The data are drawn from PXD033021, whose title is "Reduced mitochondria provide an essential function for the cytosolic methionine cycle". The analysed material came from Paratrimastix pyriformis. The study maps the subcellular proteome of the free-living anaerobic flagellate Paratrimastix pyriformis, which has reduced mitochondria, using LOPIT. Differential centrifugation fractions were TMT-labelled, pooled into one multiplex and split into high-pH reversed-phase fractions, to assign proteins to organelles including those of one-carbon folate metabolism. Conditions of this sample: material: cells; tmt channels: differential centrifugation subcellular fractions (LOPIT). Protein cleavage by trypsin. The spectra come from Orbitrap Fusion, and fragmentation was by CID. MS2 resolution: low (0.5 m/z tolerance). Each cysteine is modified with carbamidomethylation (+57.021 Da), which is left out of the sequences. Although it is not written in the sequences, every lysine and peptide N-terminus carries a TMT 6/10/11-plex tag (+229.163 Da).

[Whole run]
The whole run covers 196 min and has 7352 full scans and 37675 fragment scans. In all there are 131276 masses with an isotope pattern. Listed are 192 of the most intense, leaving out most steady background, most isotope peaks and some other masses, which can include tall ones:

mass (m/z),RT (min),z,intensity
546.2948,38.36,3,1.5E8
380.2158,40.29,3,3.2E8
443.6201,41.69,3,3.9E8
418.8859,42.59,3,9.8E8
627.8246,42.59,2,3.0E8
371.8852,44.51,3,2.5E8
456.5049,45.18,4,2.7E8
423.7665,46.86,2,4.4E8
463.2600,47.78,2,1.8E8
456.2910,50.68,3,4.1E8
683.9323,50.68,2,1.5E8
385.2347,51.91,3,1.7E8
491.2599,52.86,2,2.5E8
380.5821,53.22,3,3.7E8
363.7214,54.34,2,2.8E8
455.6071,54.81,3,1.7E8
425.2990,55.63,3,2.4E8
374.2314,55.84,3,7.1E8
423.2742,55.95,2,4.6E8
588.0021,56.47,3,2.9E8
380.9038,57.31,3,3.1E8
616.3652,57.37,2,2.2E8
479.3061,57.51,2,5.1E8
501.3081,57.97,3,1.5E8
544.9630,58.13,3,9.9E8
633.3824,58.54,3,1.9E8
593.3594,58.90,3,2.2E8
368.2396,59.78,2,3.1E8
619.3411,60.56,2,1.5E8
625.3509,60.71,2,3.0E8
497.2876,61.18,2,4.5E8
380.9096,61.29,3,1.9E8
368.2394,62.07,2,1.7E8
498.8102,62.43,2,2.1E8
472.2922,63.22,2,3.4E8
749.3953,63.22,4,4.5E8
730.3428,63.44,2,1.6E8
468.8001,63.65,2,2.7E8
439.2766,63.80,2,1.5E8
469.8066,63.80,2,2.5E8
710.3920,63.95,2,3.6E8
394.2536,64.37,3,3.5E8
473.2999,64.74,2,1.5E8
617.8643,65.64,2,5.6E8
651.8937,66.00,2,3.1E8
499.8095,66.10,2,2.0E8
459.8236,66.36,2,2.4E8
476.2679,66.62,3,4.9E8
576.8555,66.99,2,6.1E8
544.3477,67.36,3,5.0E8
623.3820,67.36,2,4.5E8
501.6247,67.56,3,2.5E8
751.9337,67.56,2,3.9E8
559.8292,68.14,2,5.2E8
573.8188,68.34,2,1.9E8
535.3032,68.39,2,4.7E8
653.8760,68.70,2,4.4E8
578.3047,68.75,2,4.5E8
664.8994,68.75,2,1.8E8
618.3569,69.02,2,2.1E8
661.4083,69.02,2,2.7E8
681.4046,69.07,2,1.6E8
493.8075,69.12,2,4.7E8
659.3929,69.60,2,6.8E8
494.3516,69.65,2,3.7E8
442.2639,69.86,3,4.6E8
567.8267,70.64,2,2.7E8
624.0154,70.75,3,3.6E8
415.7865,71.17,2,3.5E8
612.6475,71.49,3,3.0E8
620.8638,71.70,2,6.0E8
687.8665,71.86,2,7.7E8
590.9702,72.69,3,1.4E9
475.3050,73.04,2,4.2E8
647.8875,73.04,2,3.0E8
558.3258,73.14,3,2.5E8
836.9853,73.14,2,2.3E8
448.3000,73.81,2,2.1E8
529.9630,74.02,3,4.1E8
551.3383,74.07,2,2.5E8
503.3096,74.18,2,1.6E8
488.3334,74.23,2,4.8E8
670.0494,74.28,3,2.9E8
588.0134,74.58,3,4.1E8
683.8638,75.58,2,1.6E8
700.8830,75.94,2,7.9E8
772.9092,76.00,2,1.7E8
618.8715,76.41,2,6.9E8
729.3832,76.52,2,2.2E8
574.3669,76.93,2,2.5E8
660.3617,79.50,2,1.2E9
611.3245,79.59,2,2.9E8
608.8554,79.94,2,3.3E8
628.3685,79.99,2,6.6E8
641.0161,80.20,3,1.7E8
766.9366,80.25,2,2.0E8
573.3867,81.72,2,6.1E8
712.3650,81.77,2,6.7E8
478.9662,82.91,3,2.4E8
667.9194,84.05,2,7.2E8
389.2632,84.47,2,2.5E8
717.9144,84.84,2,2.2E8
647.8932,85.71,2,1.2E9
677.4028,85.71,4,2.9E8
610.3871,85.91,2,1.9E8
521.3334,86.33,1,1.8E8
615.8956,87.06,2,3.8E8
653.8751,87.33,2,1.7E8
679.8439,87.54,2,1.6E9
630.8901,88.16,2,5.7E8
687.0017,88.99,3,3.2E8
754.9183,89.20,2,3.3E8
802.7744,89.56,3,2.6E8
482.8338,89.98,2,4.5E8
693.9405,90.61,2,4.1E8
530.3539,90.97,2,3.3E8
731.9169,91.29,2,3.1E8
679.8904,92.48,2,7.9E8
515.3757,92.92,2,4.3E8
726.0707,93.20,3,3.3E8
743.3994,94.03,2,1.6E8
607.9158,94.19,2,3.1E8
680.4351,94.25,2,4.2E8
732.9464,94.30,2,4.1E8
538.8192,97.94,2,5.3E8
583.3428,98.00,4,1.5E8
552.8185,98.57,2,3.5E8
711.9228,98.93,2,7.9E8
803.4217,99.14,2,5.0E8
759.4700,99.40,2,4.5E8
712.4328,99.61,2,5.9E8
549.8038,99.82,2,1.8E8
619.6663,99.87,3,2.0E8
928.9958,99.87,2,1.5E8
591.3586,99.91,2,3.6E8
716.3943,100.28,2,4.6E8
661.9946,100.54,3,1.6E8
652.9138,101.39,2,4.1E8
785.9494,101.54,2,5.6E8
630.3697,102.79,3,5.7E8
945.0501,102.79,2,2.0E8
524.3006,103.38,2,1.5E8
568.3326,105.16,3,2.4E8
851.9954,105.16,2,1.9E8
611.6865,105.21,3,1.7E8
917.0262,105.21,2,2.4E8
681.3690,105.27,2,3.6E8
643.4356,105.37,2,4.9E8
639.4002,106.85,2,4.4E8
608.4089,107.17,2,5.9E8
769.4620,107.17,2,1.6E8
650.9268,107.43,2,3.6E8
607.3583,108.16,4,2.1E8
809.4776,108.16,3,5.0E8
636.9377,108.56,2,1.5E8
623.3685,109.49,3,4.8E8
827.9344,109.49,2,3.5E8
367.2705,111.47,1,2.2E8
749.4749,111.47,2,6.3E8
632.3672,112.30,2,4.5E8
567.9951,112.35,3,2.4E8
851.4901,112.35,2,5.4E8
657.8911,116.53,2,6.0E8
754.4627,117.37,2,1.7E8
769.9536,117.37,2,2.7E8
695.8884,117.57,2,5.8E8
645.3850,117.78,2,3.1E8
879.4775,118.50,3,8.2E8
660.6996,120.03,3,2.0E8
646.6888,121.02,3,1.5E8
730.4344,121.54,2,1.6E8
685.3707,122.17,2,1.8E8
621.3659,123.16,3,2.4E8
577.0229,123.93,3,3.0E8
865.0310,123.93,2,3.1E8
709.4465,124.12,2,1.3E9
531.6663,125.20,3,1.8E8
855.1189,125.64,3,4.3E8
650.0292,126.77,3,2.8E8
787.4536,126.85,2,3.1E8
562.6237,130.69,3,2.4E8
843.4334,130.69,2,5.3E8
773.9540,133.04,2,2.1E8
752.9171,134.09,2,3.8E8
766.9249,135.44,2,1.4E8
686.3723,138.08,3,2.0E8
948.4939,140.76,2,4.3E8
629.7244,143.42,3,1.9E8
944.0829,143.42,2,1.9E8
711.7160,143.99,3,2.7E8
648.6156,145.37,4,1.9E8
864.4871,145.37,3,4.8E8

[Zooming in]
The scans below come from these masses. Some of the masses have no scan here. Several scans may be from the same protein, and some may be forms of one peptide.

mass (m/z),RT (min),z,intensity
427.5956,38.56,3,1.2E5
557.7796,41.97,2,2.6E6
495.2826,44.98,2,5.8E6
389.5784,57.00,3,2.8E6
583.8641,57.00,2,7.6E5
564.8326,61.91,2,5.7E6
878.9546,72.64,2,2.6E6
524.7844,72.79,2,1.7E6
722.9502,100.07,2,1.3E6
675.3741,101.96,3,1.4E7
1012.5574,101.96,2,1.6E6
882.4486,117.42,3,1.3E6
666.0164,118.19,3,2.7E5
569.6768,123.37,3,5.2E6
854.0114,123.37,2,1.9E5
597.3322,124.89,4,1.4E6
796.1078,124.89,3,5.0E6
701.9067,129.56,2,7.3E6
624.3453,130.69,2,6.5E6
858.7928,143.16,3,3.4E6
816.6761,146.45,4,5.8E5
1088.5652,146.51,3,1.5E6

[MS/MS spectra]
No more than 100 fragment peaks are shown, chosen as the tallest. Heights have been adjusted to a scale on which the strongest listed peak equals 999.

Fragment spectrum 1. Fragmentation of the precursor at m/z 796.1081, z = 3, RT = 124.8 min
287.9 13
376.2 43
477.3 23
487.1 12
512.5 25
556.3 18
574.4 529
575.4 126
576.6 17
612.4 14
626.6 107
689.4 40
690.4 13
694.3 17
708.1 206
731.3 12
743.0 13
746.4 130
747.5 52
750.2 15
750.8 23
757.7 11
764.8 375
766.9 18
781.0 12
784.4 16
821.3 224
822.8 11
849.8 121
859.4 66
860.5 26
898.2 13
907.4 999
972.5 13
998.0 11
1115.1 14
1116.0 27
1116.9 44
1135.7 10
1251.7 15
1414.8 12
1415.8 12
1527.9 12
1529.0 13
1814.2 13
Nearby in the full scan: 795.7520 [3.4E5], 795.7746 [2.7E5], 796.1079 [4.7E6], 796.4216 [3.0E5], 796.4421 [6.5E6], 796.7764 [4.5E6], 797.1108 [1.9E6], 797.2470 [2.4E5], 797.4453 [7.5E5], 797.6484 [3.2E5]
Ranked matches:
#1 YFRPTEVEYLLGDPTK | 99%
Source protein: GDP-mannose 4,6-dehydratase (PAPYR_3351, A0ABQ8US38)
Ions assigned: 376.2 = y1, 477.3 = y2, 574.4 = y3, 689.4 = y4, 746.4 = y5, 859.4 = y6, 1135.7 = y8, 512.5 = b6(2+), 1251.7 = b8, 626.6 = b8(2+), 1414.8 = b9, 708.1 = b9(2+), 764.8 = b10(2+), 821.3 = b11(2+), 849.8 = b12(2+), 907.4 = b13(2+), 575.4 = y3 isotope, 690.4 = y4 isotope, 747.5 = y5 isotope, 860.5 = y6 isotope, 1415.8 = b9 isotope

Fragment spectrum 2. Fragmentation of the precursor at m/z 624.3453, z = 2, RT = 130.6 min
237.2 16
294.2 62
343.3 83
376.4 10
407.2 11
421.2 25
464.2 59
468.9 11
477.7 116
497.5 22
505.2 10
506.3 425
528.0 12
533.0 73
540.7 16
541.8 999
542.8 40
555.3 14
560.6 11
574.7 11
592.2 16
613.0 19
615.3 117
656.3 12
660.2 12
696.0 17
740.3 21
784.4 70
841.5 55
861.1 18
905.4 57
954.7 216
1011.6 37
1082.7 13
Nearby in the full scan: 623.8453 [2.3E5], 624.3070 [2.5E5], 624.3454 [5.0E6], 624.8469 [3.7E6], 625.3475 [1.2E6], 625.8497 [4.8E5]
Ranked matches:
#1 IPDTQGIGAF | 99%
Source protein: Dipeptidyl-peptidase 4 (PAPYR_119, A0ABQ8UZB7)
Ions assigned: 237.2 = y2, 294.2 = y3, 407.2 = y4, 464.2 = y5, 905.4 = y9, 343.3 = b1, 784.4 = b5, 841.5 = b6, 954.7 = b7, 1011.6 = b8, 1082.7 = b9, 615.3 = p-H2O(2+)

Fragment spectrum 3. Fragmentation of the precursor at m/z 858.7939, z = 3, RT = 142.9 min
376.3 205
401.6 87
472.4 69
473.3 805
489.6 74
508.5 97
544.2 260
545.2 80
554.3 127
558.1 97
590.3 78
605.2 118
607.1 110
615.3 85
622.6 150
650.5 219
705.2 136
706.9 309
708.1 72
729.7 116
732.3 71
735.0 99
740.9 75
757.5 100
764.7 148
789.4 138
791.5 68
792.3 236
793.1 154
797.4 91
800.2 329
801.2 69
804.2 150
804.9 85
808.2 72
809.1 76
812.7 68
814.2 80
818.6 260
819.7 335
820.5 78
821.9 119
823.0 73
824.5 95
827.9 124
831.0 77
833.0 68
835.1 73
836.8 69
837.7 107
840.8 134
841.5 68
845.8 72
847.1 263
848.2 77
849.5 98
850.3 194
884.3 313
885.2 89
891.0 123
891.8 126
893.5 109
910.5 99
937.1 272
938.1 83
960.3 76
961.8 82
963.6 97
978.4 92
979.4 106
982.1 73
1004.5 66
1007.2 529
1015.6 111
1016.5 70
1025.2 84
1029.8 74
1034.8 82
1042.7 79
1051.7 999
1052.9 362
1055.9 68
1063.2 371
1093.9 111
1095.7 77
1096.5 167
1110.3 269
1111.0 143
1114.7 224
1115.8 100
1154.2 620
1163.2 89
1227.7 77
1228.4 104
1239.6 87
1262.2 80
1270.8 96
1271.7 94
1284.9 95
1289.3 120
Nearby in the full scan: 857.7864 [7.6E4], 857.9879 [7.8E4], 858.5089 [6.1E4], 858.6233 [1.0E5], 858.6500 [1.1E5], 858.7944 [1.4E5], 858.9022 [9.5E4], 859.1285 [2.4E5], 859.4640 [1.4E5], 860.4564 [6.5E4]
Ranked matches:
#1 ATDGCPALVWDLGSLSSAAPK | 90%
Source protein: Uncharacterized protein (PAPYR_4382, A0ABQ8UQL2)
Ions assigned: 376.3 = y1, 473.3 = y2, 544.2 = y3, 615.3 = y4, 789.4 = y6, 1029.8 = y18(2+), 1015.6 = b8, 1114.7 = b9, 893.5 = b15(2+), 937.1 = b16(2+), 1051.7 = b19(2+), 1096.5 = b9-H2O, 1007.2 = b18-H2O(2+), 1042.7 = b19-H2O(2+), 884.3 = b7-H2O or b15-H2O(2+), 545.2 = y3 isotope, 1016.5 = b8 isotope, 1115.8 = b9 isotope

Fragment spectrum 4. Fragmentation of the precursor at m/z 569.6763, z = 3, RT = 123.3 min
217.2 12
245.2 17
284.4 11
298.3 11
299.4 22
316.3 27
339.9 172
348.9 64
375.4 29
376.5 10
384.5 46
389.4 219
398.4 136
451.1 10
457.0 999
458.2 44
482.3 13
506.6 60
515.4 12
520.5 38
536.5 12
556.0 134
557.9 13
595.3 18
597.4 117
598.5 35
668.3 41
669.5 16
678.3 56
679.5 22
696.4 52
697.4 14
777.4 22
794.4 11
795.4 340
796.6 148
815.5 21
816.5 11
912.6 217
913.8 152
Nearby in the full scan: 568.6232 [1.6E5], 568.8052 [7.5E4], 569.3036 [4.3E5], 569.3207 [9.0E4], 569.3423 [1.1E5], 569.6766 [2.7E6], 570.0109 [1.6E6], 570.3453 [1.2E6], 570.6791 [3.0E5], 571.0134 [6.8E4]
Ranked matches:
#1 HDLTVPFAPVLLR | 99%
Source protein: Uncharacterized protein (PAPYR_10999, A0ABQ8U8L8)
Ions assigned: 597.4 = y5, 299.4 = y5(2+), 815.5 = y7, 912.6 = y8, 457.0 = y8(2+), 506.6 = y9(2+), 696.4 = b4, 348.9 = b4(2+), 795.4 = b5, 398.4 = b5(2+), 520.5 = b7(2+), 556.0 = b8(2+), 678.3 = b4-H2O, 339.9 = b4-H2O(2+), 777.4 = b5-H2O, 389.4 = b5-H2O(2+), 598.5 = y5 isotope, 697.4 = b4 isotope, 796.6 = b5 isotope, 816.5 = y7 isotope

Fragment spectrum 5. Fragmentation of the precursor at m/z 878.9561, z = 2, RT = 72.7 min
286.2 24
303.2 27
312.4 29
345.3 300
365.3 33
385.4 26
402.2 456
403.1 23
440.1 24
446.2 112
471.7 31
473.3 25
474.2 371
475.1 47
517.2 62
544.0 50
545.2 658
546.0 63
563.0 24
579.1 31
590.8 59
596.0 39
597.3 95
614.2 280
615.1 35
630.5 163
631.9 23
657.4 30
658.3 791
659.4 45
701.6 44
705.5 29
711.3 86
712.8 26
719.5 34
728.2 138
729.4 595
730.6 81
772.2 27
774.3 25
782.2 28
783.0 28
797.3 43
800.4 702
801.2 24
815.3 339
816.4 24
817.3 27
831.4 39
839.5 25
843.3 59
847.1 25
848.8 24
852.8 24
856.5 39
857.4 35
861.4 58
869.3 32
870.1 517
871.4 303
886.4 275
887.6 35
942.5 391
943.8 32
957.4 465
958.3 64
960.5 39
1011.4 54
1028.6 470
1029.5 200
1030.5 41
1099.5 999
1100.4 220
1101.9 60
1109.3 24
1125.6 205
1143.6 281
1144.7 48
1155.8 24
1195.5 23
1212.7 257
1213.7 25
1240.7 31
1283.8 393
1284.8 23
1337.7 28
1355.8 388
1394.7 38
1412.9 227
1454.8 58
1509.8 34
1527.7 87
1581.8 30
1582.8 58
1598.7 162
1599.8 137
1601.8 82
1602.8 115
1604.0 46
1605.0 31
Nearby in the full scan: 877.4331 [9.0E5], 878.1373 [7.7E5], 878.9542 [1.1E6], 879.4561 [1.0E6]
Ranked matches:
#1 DEAIAAAASNPDVQR | 99%
Source protein: Uncharacterized protein (PAPYR_11832, A0ABQ8UA02)
Ions assigned: 303.2 = y2, 402.2 = y3, 614.2 = y5, 728.2 = y6, 815.3 = y7, 886.4 = y8, 957.4 = y9, 1028.6 = y10, 1099.5 = y11, 1212.7 = y12, 1283.8 = y13, 1412.9 = y14, 345.3 = b1, 474.2 = b2, 545.2 = b3, 658.3 = b4, 729.4 = b5, 800.4 = b6, 871.4 = b7, 942.5 = b8, 1143.6 = b10, 1240.7 = b11, 1355.8 = b12, 1454.8 = b13, 1582.8 = b14, 286.2 = y2-NH3, 597.3 = y5-NH3, 797.3 = y7-H2O, 869.3 = y8-NH3, 1195.5 = y12-NH3, 1394.7 = y14-H2O, 1125.6 = b10-H2O, 1337.7 = b12-H2O, 446.2 = a2, 630.5 = a4, 711.3 = b5-H2O or y6-NH3, 870.1 = p-H2O(2+), 403.1 = y3 isotope, 475.1 = b2 isotope, 615.1 = y5 isotope, 659.4 = b4 isotope, 730.6 = b5 isotope, 801.2 = b6 isotope, 816.4 = y7 isotope, 958.3 = y9 isotope, 1100.4 = y11 isotope, 1144.7 = b10 isotope, 1213.7 = y12 isotope, 1284.8 = y13 isotope

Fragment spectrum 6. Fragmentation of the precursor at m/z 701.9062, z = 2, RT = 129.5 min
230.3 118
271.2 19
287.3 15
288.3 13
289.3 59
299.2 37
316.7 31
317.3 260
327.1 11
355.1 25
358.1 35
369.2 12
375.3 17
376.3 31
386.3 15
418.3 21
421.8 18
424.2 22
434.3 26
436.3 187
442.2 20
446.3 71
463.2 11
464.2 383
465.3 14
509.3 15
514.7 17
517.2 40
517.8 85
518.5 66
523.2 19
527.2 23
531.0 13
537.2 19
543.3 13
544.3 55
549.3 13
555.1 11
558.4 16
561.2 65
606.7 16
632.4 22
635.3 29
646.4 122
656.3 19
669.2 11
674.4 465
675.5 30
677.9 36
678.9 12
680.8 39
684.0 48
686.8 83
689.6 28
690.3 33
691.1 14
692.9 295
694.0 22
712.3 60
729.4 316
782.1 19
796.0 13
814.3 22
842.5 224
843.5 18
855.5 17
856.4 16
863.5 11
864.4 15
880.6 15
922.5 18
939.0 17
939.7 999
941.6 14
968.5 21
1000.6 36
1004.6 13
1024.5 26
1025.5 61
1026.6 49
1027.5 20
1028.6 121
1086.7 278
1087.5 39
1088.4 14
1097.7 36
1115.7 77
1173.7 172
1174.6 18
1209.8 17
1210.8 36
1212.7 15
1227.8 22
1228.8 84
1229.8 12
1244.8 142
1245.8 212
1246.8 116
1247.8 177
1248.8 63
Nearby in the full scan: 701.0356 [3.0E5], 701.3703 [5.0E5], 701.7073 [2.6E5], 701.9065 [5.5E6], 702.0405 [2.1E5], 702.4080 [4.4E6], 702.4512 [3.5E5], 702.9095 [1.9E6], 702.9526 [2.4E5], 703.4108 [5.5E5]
Ranked matches:
#1 SFPIPAWSLR | 99%
Source protein: Uncharacterized protein (PAPYR_10999, A0ABQ8U8L8)
Ions assigned: 632.4 = y5, 729.4 = y6, 939.7 = y8, 1086.7 = y9, 317.3 = b1, 464.2 = b2, 674.4 = b4, 1028.6 = b7, 1115.7 = b8, 1228.8 = b9, 446.3 = b2-H2O, 1097.7 = b8-H2O, 1210.8 = b9-H2O, 289.3 = a1, 436.3 = a2, 646.4 = a4, 1000.6 = a7, 842.5 = y7 or b6, 692.9 = p-H2O(2+), 465.3 = b2 isotope, 675.5 = b4 isotope, 1087.5 = y9 isotope, 1229.8 = b9 isotope

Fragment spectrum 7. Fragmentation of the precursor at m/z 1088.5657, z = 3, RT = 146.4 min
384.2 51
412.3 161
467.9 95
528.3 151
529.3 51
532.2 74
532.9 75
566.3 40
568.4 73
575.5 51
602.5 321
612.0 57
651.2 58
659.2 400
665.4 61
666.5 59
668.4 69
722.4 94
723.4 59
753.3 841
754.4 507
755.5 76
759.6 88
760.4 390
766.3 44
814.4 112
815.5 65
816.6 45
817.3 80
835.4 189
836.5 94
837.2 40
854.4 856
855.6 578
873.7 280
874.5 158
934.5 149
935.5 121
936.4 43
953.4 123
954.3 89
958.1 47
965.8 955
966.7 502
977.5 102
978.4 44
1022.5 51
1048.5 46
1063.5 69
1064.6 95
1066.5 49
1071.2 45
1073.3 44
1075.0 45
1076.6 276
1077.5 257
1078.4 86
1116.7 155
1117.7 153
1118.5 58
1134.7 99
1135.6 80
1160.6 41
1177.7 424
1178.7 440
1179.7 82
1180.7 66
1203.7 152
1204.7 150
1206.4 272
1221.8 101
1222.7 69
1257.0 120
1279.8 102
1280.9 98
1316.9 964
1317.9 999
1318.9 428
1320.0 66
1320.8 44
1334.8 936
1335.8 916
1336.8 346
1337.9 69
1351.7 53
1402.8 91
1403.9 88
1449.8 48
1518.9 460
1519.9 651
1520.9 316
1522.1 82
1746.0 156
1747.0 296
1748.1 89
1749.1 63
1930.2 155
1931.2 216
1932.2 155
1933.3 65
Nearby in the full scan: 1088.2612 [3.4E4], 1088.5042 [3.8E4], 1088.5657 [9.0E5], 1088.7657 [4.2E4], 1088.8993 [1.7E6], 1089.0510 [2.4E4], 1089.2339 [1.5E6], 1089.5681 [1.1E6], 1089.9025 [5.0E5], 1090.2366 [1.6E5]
Ranked matches:
#1 TEDFIVEASIPSGGIPAAYYVTPQPQQR | 99%
Source protein: Uncharacterized protein (PAPYR_4327, A0ABQ8UK46)
Ions assigned: 528.3 = y4, 753.3 = y6, 854.4 = y7, 953.4 = y8, 1116.7 = y9, 1279.8 = y10, 1930.2 = y18, 965.8 = y18(2+), 1402.8 = y26(2+), 575.5 = b3, 722.4 = b4, 835.4 = b5, 934.5 = b6, 467.9 = b6(2+), 1063.5 = b7, 1134.7 = b8, 1221.8 = b9, 1334.8 = b10, 1075.0 = b19(2+), 1203.7 = b9-H2O, 760.4 = y13(2+) or b12(2+), 873.7 = y16(2+) or b15(2+), 1518.9 = y13 or b12, 1746.0 = y16 or b15, 529.3 = y4 isotope, 754.4 = y6 isotope, 836.5 = b5 isotope, 954.3 = y8 isotope, 1135.6 = b8 isotope, 1222.7 = b9 isotope, 1280.9 = y10 isotope, 1335.8 = b10 isotope, 1931.2 = y18 isotope

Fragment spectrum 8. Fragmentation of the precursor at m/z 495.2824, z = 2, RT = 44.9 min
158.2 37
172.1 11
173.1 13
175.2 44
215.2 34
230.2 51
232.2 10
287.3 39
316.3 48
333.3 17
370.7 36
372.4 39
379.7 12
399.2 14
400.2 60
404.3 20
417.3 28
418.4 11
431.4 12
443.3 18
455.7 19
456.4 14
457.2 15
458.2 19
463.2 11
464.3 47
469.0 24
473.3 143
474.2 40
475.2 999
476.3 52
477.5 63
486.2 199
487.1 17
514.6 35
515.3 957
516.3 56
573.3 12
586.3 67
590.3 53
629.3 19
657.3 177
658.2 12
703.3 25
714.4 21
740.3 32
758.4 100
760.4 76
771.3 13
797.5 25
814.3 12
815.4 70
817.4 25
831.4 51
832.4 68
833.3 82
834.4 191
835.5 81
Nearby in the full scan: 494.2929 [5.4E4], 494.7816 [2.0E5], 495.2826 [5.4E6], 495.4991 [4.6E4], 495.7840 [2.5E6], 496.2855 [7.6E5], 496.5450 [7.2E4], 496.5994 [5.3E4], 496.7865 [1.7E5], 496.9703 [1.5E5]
Ranked matches:
#1 GIDAATGR | 99%
Source protein: GDP-mannose 4,6-dehydratase (PAPYR_3351, A0ABQ8US38)
Ions assigned: 175.2 = y1, 475.2 = y5, 590.3 = y6, 703.3 = y7, 400.2 = b2, 515.3 = b3, 586.3 = b4, 657.3 = b5, 758.4 = b6, 815.4 = b7, 740.3 = b6-H2O, 797.5 = b7-H2O, 372.4 = a2, 486.2 = p-H2O(2+), 476.3 = y5 isotope, 516.3 = b3 isotope, 658.2 = b5 isotope

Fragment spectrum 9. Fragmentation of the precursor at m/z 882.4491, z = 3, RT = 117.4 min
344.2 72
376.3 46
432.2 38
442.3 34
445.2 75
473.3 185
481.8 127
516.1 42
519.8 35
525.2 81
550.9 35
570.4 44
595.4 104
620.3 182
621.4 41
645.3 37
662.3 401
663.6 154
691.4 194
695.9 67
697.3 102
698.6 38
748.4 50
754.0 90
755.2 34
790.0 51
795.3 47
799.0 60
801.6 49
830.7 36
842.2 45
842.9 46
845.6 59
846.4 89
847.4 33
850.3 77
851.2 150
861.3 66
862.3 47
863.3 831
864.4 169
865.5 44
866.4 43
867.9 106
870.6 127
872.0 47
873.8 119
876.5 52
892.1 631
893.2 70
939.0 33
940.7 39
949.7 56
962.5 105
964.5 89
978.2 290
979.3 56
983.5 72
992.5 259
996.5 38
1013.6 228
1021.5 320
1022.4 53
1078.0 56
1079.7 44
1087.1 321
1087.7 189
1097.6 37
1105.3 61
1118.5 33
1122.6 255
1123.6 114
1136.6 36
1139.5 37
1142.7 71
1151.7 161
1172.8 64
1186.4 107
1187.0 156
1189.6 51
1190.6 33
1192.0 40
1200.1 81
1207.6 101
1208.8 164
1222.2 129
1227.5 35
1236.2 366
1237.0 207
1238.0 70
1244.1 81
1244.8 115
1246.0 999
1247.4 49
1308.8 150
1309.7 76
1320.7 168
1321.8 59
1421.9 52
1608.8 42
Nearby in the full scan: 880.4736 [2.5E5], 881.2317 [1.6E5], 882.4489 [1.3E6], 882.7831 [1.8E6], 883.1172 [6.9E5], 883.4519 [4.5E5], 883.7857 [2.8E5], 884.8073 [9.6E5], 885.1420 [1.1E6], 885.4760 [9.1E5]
Ranked matches:
#1 NEFAGDVSSALWTGYRPGAYVR | 99%
Source protein: Ribosome biogenesis protein BMS1 (PAPYR_7840, A0ABQ8UEF3)
Ions assigned: 662.3 = y6, 519.8 = y9(2+), 1139.5 = y10, 570.4 = y10(2+), 663.6 = y11(2+), 799.0 = y14(2+), 892.1 = y16(2+), 978.2 = y18(2+), 1013.6 = y19(2+), 1087.1 = y20(2+), 1151.7 = y21(2+), 344.2 = b1, 473.3 = b2, 620.3 = b3, 691.4 = b4, 748.4 = b5, 863.3 = b6, 962.5 = b7, 481.8 = b7(2+), 1136.6 = b9, 1207.6 = b10, 1320.7 = b11, 754.0 = b12(2+), 992.5 = b16(2+), 1187.0 = b20(2+), 1236.2 = b21(2+), 645.3 = y6-NH3, 964.5 = y8-NH3, 1122.6 = y10-NH3, 846.4 = b6-NH3, 1118.5 = b9-H2O, 1189.6 = b10-H2O, 445.2 = a2, 595.4 = y16(3+) or b10-H2O(2+), 1021.5 = y9-NH3 or a8, 621.4 = b3 isotope, 847.4 = b6-NH3 isotope, 864.4 = b6 isotope, 1123.6 = y10-NH3 isotope, 1321.8 = b11 isotope

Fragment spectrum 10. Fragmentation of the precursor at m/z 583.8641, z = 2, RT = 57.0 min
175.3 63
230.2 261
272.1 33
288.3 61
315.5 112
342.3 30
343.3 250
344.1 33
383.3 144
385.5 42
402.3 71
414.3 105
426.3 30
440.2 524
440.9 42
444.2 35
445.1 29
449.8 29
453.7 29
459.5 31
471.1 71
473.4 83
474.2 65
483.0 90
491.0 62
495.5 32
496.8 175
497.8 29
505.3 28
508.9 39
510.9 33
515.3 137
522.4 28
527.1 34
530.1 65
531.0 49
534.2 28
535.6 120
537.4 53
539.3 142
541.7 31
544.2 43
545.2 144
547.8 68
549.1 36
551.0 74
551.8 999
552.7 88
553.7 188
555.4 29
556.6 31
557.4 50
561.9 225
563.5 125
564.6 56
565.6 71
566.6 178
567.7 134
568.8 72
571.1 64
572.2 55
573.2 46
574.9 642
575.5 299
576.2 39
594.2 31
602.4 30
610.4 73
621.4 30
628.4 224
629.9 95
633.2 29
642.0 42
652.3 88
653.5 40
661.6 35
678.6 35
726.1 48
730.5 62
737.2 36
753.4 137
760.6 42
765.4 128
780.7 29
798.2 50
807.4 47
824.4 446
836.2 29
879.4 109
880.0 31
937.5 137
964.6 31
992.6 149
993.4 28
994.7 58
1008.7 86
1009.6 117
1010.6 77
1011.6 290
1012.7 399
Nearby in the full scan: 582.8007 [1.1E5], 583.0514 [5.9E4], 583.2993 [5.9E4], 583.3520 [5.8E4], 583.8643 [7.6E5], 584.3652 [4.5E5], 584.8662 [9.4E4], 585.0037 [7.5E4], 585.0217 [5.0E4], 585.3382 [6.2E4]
Ranked matches:
#1 LATIHNIR | 99%
Source protein: Ribosome biogenesis protein BMS1 (PAPYR_7840, A0ABQ8UEF3)
Ions assigned: 288.3 = y2, 402.3 = y3, 539.3 = y4, 652.3 = y5, 753.4 = y6, 824.4 = y7, 343.3 = b1, 414.3 = b2, 515.3 = b3, 628.4 = b4, 765.4 = b5, 383.3 = b5(2+), 879.4 = b6, 440.2 = b6(2+), 992.6 = b7, 496.8 = b7(2+), 807.4 = y7-NH3, 610.4 = b4-H2O, 964.6 = a7, 574.9 = p-H2O(2+), 653.5 = y5 isotope, 993.4 = b7 isotope

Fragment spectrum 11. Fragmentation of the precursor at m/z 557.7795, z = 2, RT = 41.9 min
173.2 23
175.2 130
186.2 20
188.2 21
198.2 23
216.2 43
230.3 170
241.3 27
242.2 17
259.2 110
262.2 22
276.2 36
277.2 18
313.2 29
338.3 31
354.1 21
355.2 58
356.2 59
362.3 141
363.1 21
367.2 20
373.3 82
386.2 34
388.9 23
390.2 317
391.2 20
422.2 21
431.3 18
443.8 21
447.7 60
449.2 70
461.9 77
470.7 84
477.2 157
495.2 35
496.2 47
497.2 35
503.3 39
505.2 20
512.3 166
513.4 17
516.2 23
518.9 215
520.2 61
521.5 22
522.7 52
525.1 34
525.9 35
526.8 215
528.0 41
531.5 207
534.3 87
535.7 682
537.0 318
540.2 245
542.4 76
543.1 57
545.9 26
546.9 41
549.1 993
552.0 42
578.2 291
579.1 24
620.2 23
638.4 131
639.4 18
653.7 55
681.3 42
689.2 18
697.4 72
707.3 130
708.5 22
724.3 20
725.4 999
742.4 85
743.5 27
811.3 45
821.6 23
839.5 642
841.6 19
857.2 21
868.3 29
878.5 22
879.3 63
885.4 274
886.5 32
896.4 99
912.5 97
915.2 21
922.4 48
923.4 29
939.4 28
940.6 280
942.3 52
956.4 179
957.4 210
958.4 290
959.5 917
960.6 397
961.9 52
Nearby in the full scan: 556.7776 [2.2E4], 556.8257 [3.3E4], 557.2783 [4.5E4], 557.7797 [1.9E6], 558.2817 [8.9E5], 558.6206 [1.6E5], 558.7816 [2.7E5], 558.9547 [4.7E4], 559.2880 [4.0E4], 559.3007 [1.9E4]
Ranked matches:
#1 CSTFNTR | 95%
Source protein: GDP-mannose 4,6-dehydratase (PAPYR_3351, A0ABQ8US38)
Ions assigned: 175.2 = y1, 276.2 = y2, 638.4 = y5, 725.4 = y6, 477.2 = b2, 578.2 = b3, 839.5 = b5, 940.6 = b6, 259.2 = y2-NH3, 373.3 = y3-NH3, 922.4 = b6-H2O, 362.3 = a1, 449.2 = a2, 390.2 = y3 or b1, 707.3 = b4-H2O or y6-H2O, 549.1 = p-H2O(2+), 579.1 = b3 isotope, 639.4 = y5 isotope

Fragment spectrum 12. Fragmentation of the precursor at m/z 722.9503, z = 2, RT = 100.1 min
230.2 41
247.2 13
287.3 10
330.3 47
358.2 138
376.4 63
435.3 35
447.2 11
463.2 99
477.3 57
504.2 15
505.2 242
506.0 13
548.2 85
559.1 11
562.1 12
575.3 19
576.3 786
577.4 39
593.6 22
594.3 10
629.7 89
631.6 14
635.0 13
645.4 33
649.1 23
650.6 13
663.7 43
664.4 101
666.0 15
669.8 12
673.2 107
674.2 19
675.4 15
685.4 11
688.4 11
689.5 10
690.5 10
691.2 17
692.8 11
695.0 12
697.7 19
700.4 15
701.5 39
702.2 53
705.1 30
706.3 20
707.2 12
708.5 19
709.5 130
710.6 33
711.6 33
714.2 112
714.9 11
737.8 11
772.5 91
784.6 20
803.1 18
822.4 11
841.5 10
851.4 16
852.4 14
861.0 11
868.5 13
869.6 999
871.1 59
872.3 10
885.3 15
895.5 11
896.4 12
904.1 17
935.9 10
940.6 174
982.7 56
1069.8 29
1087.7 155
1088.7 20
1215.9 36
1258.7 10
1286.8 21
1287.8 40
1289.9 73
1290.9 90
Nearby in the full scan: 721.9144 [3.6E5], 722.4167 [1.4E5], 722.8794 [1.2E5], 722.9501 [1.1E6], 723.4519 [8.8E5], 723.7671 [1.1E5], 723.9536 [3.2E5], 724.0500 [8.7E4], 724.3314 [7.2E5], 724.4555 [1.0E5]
Ranked matches:
#1 QFAPPVISK | 99%
Source protein: Ribosome biogenesis protein BMS1 (PAPYR_7840, A0ABQ8UEF3)
Ions assigned: 376.4 = y1, 463.2 = y2, 772.5 = y5, 869.6 = y6, 435.3 = y6(2+), 940.6 = y7, 1087.7 = y8, 358.2 = b1, 505.2 = b2, 673.2 = b4, 982.7 = b7, 330.3 = a1, 477.3 = a2, 548.2 = a3, 645.4 = a4, 576.3 = b3 or y3, 714.2 = p-H2O(2+), 506.0 = b2 isotope, 674.2 = b4 isotope, 1088.7 = y8 isotope

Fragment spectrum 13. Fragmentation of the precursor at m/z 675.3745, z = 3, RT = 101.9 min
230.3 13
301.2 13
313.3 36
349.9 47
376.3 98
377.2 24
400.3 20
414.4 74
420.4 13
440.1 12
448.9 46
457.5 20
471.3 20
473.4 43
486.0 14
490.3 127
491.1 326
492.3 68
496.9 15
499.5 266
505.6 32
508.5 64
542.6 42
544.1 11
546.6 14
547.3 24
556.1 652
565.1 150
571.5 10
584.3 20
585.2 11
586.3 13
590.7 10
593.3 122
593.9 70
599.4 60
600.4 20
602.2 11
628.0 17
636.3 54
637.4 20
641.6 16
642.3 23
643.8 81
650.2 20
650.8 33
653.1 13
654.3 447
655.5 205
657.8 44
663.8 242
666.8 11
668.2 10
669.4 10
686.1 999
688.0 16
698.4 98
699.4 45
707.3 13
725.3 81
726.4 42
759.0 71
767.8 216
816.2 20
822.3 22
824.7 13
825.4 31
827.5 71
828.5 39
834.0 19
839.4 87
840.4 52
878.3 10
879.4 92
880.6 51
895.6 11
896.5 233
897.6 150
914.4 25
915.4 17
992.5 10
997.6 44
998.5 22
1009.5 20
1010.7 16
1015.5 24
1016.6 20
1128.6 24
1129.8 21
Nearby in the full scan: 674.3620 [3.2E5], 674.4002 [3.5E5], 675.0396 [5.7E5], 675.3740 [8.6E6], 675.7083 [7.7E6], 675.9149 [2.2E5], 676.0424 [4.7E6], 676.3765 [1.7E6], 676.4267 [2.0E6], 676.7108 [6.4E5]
Ranked matches:
#1 AVAAGVESTLGNAYDK | 99%
Source protein: Uncharacterized protein (PAPYR_11832, A0ABQ8UA02)
Ions assigned: 376.3 = y1, 491.1 = y2, 654.3 = y3, 725.3 = y4, 839.4 = y5, 896.5 = y6, 1009.5 = y7, 663.8 = y10(2+), 471.3 = b3, 698.4 = b6, 827.5 = b7, 914.4 = b8, 1015.5 = b9, 1128.6 = b10, 565.1 = b10(2+), 593.3 = b11(2+), 686.1 = b13(2+), 767.8 = b14(2+), 636.3 = y3-H2O, 822.3 = y5-NH3, 879.4 = y6-NH3, 499.5 = b9-H2O(2+), 556.1 = y8(2+) or b10-H2O(2+), 377.2 = y1 isotope, 492.3 = y2 isotope, 637.4 = y3-H2O isotope, 655.5 = y3 isotope, 699.4 = b6 isotope, 726.4 = y4 isotope, 828.5 = b7 isotope, 840.4 = y5 isotope, 880.6 = y6-NH3 isotope, 897.6 = y6 isotope, 915.4 = b8 isotope, 1010.7 = y7 isotope, 1129.8 = b10 isotope

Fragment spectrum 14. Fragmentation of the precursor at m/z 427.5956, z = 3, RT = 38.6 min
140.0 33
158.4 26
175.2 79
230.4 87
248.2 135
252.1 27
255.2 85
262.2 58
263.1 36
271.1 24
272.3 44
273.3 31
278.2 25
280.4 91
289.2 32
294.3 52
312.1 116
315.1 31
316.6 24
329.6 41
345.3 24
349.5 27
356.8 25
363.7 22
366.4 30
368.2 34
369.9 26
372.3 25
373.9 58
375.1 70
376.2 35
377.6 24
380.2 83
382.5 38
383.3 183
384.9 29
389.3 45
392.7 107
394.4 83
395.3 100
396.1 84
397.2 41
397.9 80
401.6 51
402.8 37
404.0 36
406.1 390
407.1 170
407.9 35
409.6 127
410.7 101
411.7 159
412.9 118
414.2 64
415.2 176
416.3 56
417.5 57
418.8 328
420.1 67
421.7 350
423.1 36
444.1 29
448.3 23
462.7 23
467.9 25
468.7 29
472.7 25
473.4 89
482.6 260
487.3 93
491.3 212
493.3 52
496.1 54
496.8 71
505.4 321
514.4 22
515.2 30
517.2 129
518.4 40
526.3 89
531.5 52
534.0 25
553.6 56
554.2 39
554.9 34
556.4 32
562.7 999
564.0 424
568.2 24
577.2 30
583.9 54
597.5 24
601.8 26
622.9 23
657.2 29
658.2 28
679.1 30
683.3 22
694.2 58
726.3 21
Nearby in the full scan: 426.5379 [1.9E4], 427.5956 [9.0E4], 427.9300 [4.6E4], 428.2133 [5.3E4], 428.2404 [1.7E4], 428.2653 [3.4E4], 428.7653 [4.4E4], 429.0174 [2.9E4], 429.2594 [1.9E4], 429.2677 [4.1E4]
Ranked matches: none found

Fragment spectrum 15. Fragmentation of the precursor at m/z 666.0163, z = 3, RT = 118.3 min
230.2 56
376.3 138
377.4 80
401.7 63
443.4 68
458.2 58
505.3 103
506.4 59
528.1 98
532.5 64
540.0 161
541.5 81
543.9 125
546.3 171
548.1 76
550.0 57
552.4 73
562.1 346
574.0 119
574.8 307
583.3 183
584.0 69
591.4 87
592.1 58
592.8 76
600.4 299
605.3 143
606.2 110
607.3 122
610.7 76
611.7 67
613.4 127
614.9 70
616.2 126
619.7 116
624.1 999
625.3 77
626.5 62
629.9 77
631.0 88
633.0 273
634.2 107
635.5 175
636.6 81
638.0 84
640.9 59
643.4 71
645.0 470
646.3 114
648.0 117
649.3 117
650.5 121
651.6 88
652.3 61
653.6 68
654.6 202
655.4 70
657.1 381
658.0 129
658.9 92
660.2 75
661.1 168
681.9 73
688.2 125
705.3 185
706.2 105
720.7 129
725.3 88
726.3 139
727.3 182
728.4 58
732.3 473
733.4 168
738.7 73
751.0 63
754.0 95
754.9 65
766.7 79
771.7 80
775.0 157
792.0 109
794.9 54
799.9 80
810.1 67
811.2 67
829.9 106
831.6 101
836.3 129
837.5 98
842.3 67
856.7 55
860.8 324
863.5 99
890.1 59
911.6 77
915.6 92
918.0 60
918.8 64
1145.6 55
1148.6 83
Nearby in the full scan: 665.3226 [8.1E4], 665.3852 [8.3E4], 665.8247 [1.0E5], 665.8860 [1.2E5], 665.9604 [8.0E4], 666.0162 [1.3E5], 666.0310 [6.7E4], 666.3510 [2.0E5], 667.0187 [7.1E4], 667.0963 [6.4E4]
Ranked matches:
#1 FQSLPLYSVADQNER | 90%
Source protein: Ribosome biogenesis protein BMS1 (PAPYR_7840, A0ABQ8UEF3)
Ions assigned: 546.3 = y4, 661.1 = y5, 732.3 = y6, 541.5 = y9(2+), 646.3 = y11(2+), 505.3 = b2, 592.1 = b3, 705.3 = b4, 915.6 = b6, 540.0 = b7(2+), 583.3 = b8(2+), 633.0 = b9(2+), 911.6 = b14(2+), 624.1 = b9-H2O(2+), 706.2 = b4 isotope, 733.4 = y6 isotope

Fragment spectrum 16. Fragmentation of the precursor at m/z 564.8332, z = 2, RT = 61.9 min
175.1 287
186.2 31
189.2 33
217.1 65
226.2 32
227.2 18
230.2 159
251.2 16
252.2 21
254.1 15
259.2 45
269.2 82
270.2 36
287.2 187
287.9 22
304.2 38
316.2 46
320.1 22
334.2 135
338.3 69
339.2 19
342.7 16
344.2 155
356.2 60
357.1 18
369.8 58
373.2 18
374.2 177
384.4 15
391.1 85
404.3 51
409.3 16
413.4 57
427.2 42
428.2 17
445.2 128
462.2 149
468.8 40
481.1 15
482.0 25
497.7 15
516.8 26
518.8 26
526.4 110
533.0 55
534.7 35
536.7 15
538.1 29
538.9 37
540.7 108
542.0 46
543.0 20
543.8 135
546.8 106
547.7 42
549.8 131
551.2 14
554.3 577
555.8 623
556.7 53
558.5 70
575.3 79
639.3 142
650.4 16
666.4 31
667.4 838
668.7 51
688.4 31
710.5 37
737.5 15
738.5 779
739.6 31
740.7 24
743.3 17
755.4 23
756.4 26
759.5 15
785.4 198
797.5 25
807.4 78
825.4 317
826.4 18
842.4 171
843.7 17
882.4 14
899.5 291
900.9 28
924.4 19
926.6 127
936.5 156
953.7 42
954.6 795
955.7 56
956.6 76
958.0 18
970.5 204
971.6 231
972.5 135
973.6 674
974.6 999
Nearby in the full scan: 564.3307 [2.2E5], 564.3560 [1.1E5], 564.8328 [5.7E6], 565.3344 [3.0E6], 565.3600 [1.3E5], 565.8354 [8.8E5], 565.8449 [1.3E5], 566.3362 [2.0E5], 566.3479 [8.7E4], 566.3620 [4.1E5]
Ranked matches:
#1 GGPLLASER | 99%
Source protein: Ribosome biogenesis protein BMS1 (PAPYR_7840, A0ABQ8UEF3)
Ions assigned: 175.1 = y1, 304.2 = y2, 391.1 = y3, 462.2 = y4, 575.3 = y5, 688.4 = y6, 785.4 = y7, 842.4 = y8, 287.2 = b1, 344.2 = b2, 554.3 = b4, 667.4 = b5, 738.5 = b6, 825.4 = b7, 954.6 = b8, 374.2 = y3-NH3, 445.2 = y4-NH3, 807.4 = b7-H2O, 936.5 = b8-H2O, 259.2 = a1, 316.2 = a2, 526.4 = a4, 710.5 = a6, 797.5 = a7, 555.8 = p-H2O(2+), 739.6 = b6 isotope, 826.4 = b7 isotope, 955.7 = b8 isotope

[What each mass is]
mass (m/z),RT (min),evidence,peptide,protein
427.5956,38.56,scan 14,not assigned,-
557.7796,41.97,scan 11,CSTFNTR,"GDP-mannose 4,6-dehydratase (A0ABQ8US38)"
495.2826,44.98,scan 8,GIDAATGR,"GDP-mannose 4,6-dehydratase (A0ABQ8US38)"
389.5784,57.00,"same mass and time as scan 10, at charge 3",LATIHNIR,Ribosome biogenesis protein BMS1 (A0ABQ8UEF3)
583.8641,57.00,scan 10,LATIHNIR,Ribosome biogenesis protein BMS1 (A0ABQ8UEF3)
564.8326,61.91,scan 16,GGPLLASER,Ribosome biogenesis protein BMS1 (A0ABQ8UEF3)
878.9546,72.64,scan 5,DEAIAAAASNPDVQR,Uncharacterized protein (A0ABQ8UA02)
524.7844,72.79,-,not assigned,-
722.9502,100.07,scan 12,QFAPPVISK,Ribosome biogenesis protein BMS1 (A0ABQ8UEF3)
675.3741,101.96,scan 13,AVAAGVESTLGNAYDK,Uncharacterized protein (A0ABQ8UA02)
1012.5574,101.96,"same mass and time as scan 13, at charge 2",AVAAGVESTLGNAYDK,Uncharacterized protein (A0ABQ8UA02)
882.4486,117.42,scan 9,NEFAGDVSSALWTGYRPGAYVR,Ribosome biogenesis protein BMS1 (A0ABQ8UEF3)
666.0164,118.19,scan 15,FQSLPLYSVADQNER,Ribosome biogenesis protein BMS1 (A0ABQ8UEF3)
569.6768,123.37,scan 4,HDLTVPFAPVLLR,Uncharacterized protein (A0ABQ8U8L8)
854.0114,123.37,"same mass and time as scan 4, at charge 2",HDLTVPFAPVLLR,Uncharacterized protein (A0ABQ8U8L8)
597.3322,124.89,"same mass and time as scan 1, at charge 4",YFRPTEVEYLLGDPTK,"GDP-mannose 4,6-dehydratase (A0ABQ8US38)"
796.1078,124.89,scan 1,YFRPTEVEYLLGDPTK,"GDP-mannose 4,6-dehydratase (A0ABQ8US38)"
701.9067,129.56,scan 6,SFPIPAWSLR,Uncharacterized protein (A0ABQ8U8L8)
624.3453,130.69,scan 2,IPDTQGIGAF,Dipeptidyl-peptidase 4 (A0ABQ8UZB7)
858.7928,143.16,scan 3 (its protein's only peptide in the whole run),ATDGCPALVWDLGSLSSAAPK,Uncharacterized protein (A0ABQ8UQL2) (rests on one peptide)
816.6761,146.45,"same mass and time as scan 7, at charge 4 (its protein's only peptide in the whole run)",TEDFIVEASIPSGGIPAAYYVTPQPQQR,Uncharacterized protein (A0ABQ8UK46) (rests on one peptide)
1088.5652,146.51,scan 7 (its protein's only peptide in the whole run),TEDFIVEASIPSGGIPAAYYVTPQPQQR,Uncharacterized protein (A0ABQ8UK46) (rests on one peptide)

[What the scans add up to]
- Scans 1, 8 and 11: 3 peptides of GDP-mannose 4,6-dehydratase (PAPYR_3351, A0ABQ8US38). These scans cover residues 55-61, 301-308 and 317-332 of its 367 residues.
- Scans 4 and 6: 2 peptides of Uncharacterized protein (PAPYR_10999, A0ABQ8U8L8). These scans cover residues 189-211 of its 310 residues.
- Scans 5 and 13: 2 peptides of Uncharacterized protein (PAPYR_11832, A0ABQ8UA02). These scans cover residues 274-288 and 310-325 of its 329 residues.
- Scans 9, 10, 12, 15 and 16: 5 peptides of Ribosome biogenesis protein BMS1 (PAPYR_7840, A0ABQ8UEF3). These scans cover residues 721-729, 1131-1152, 1216-1230, 1464-1472 and 1520-1527 of its 1594 residues.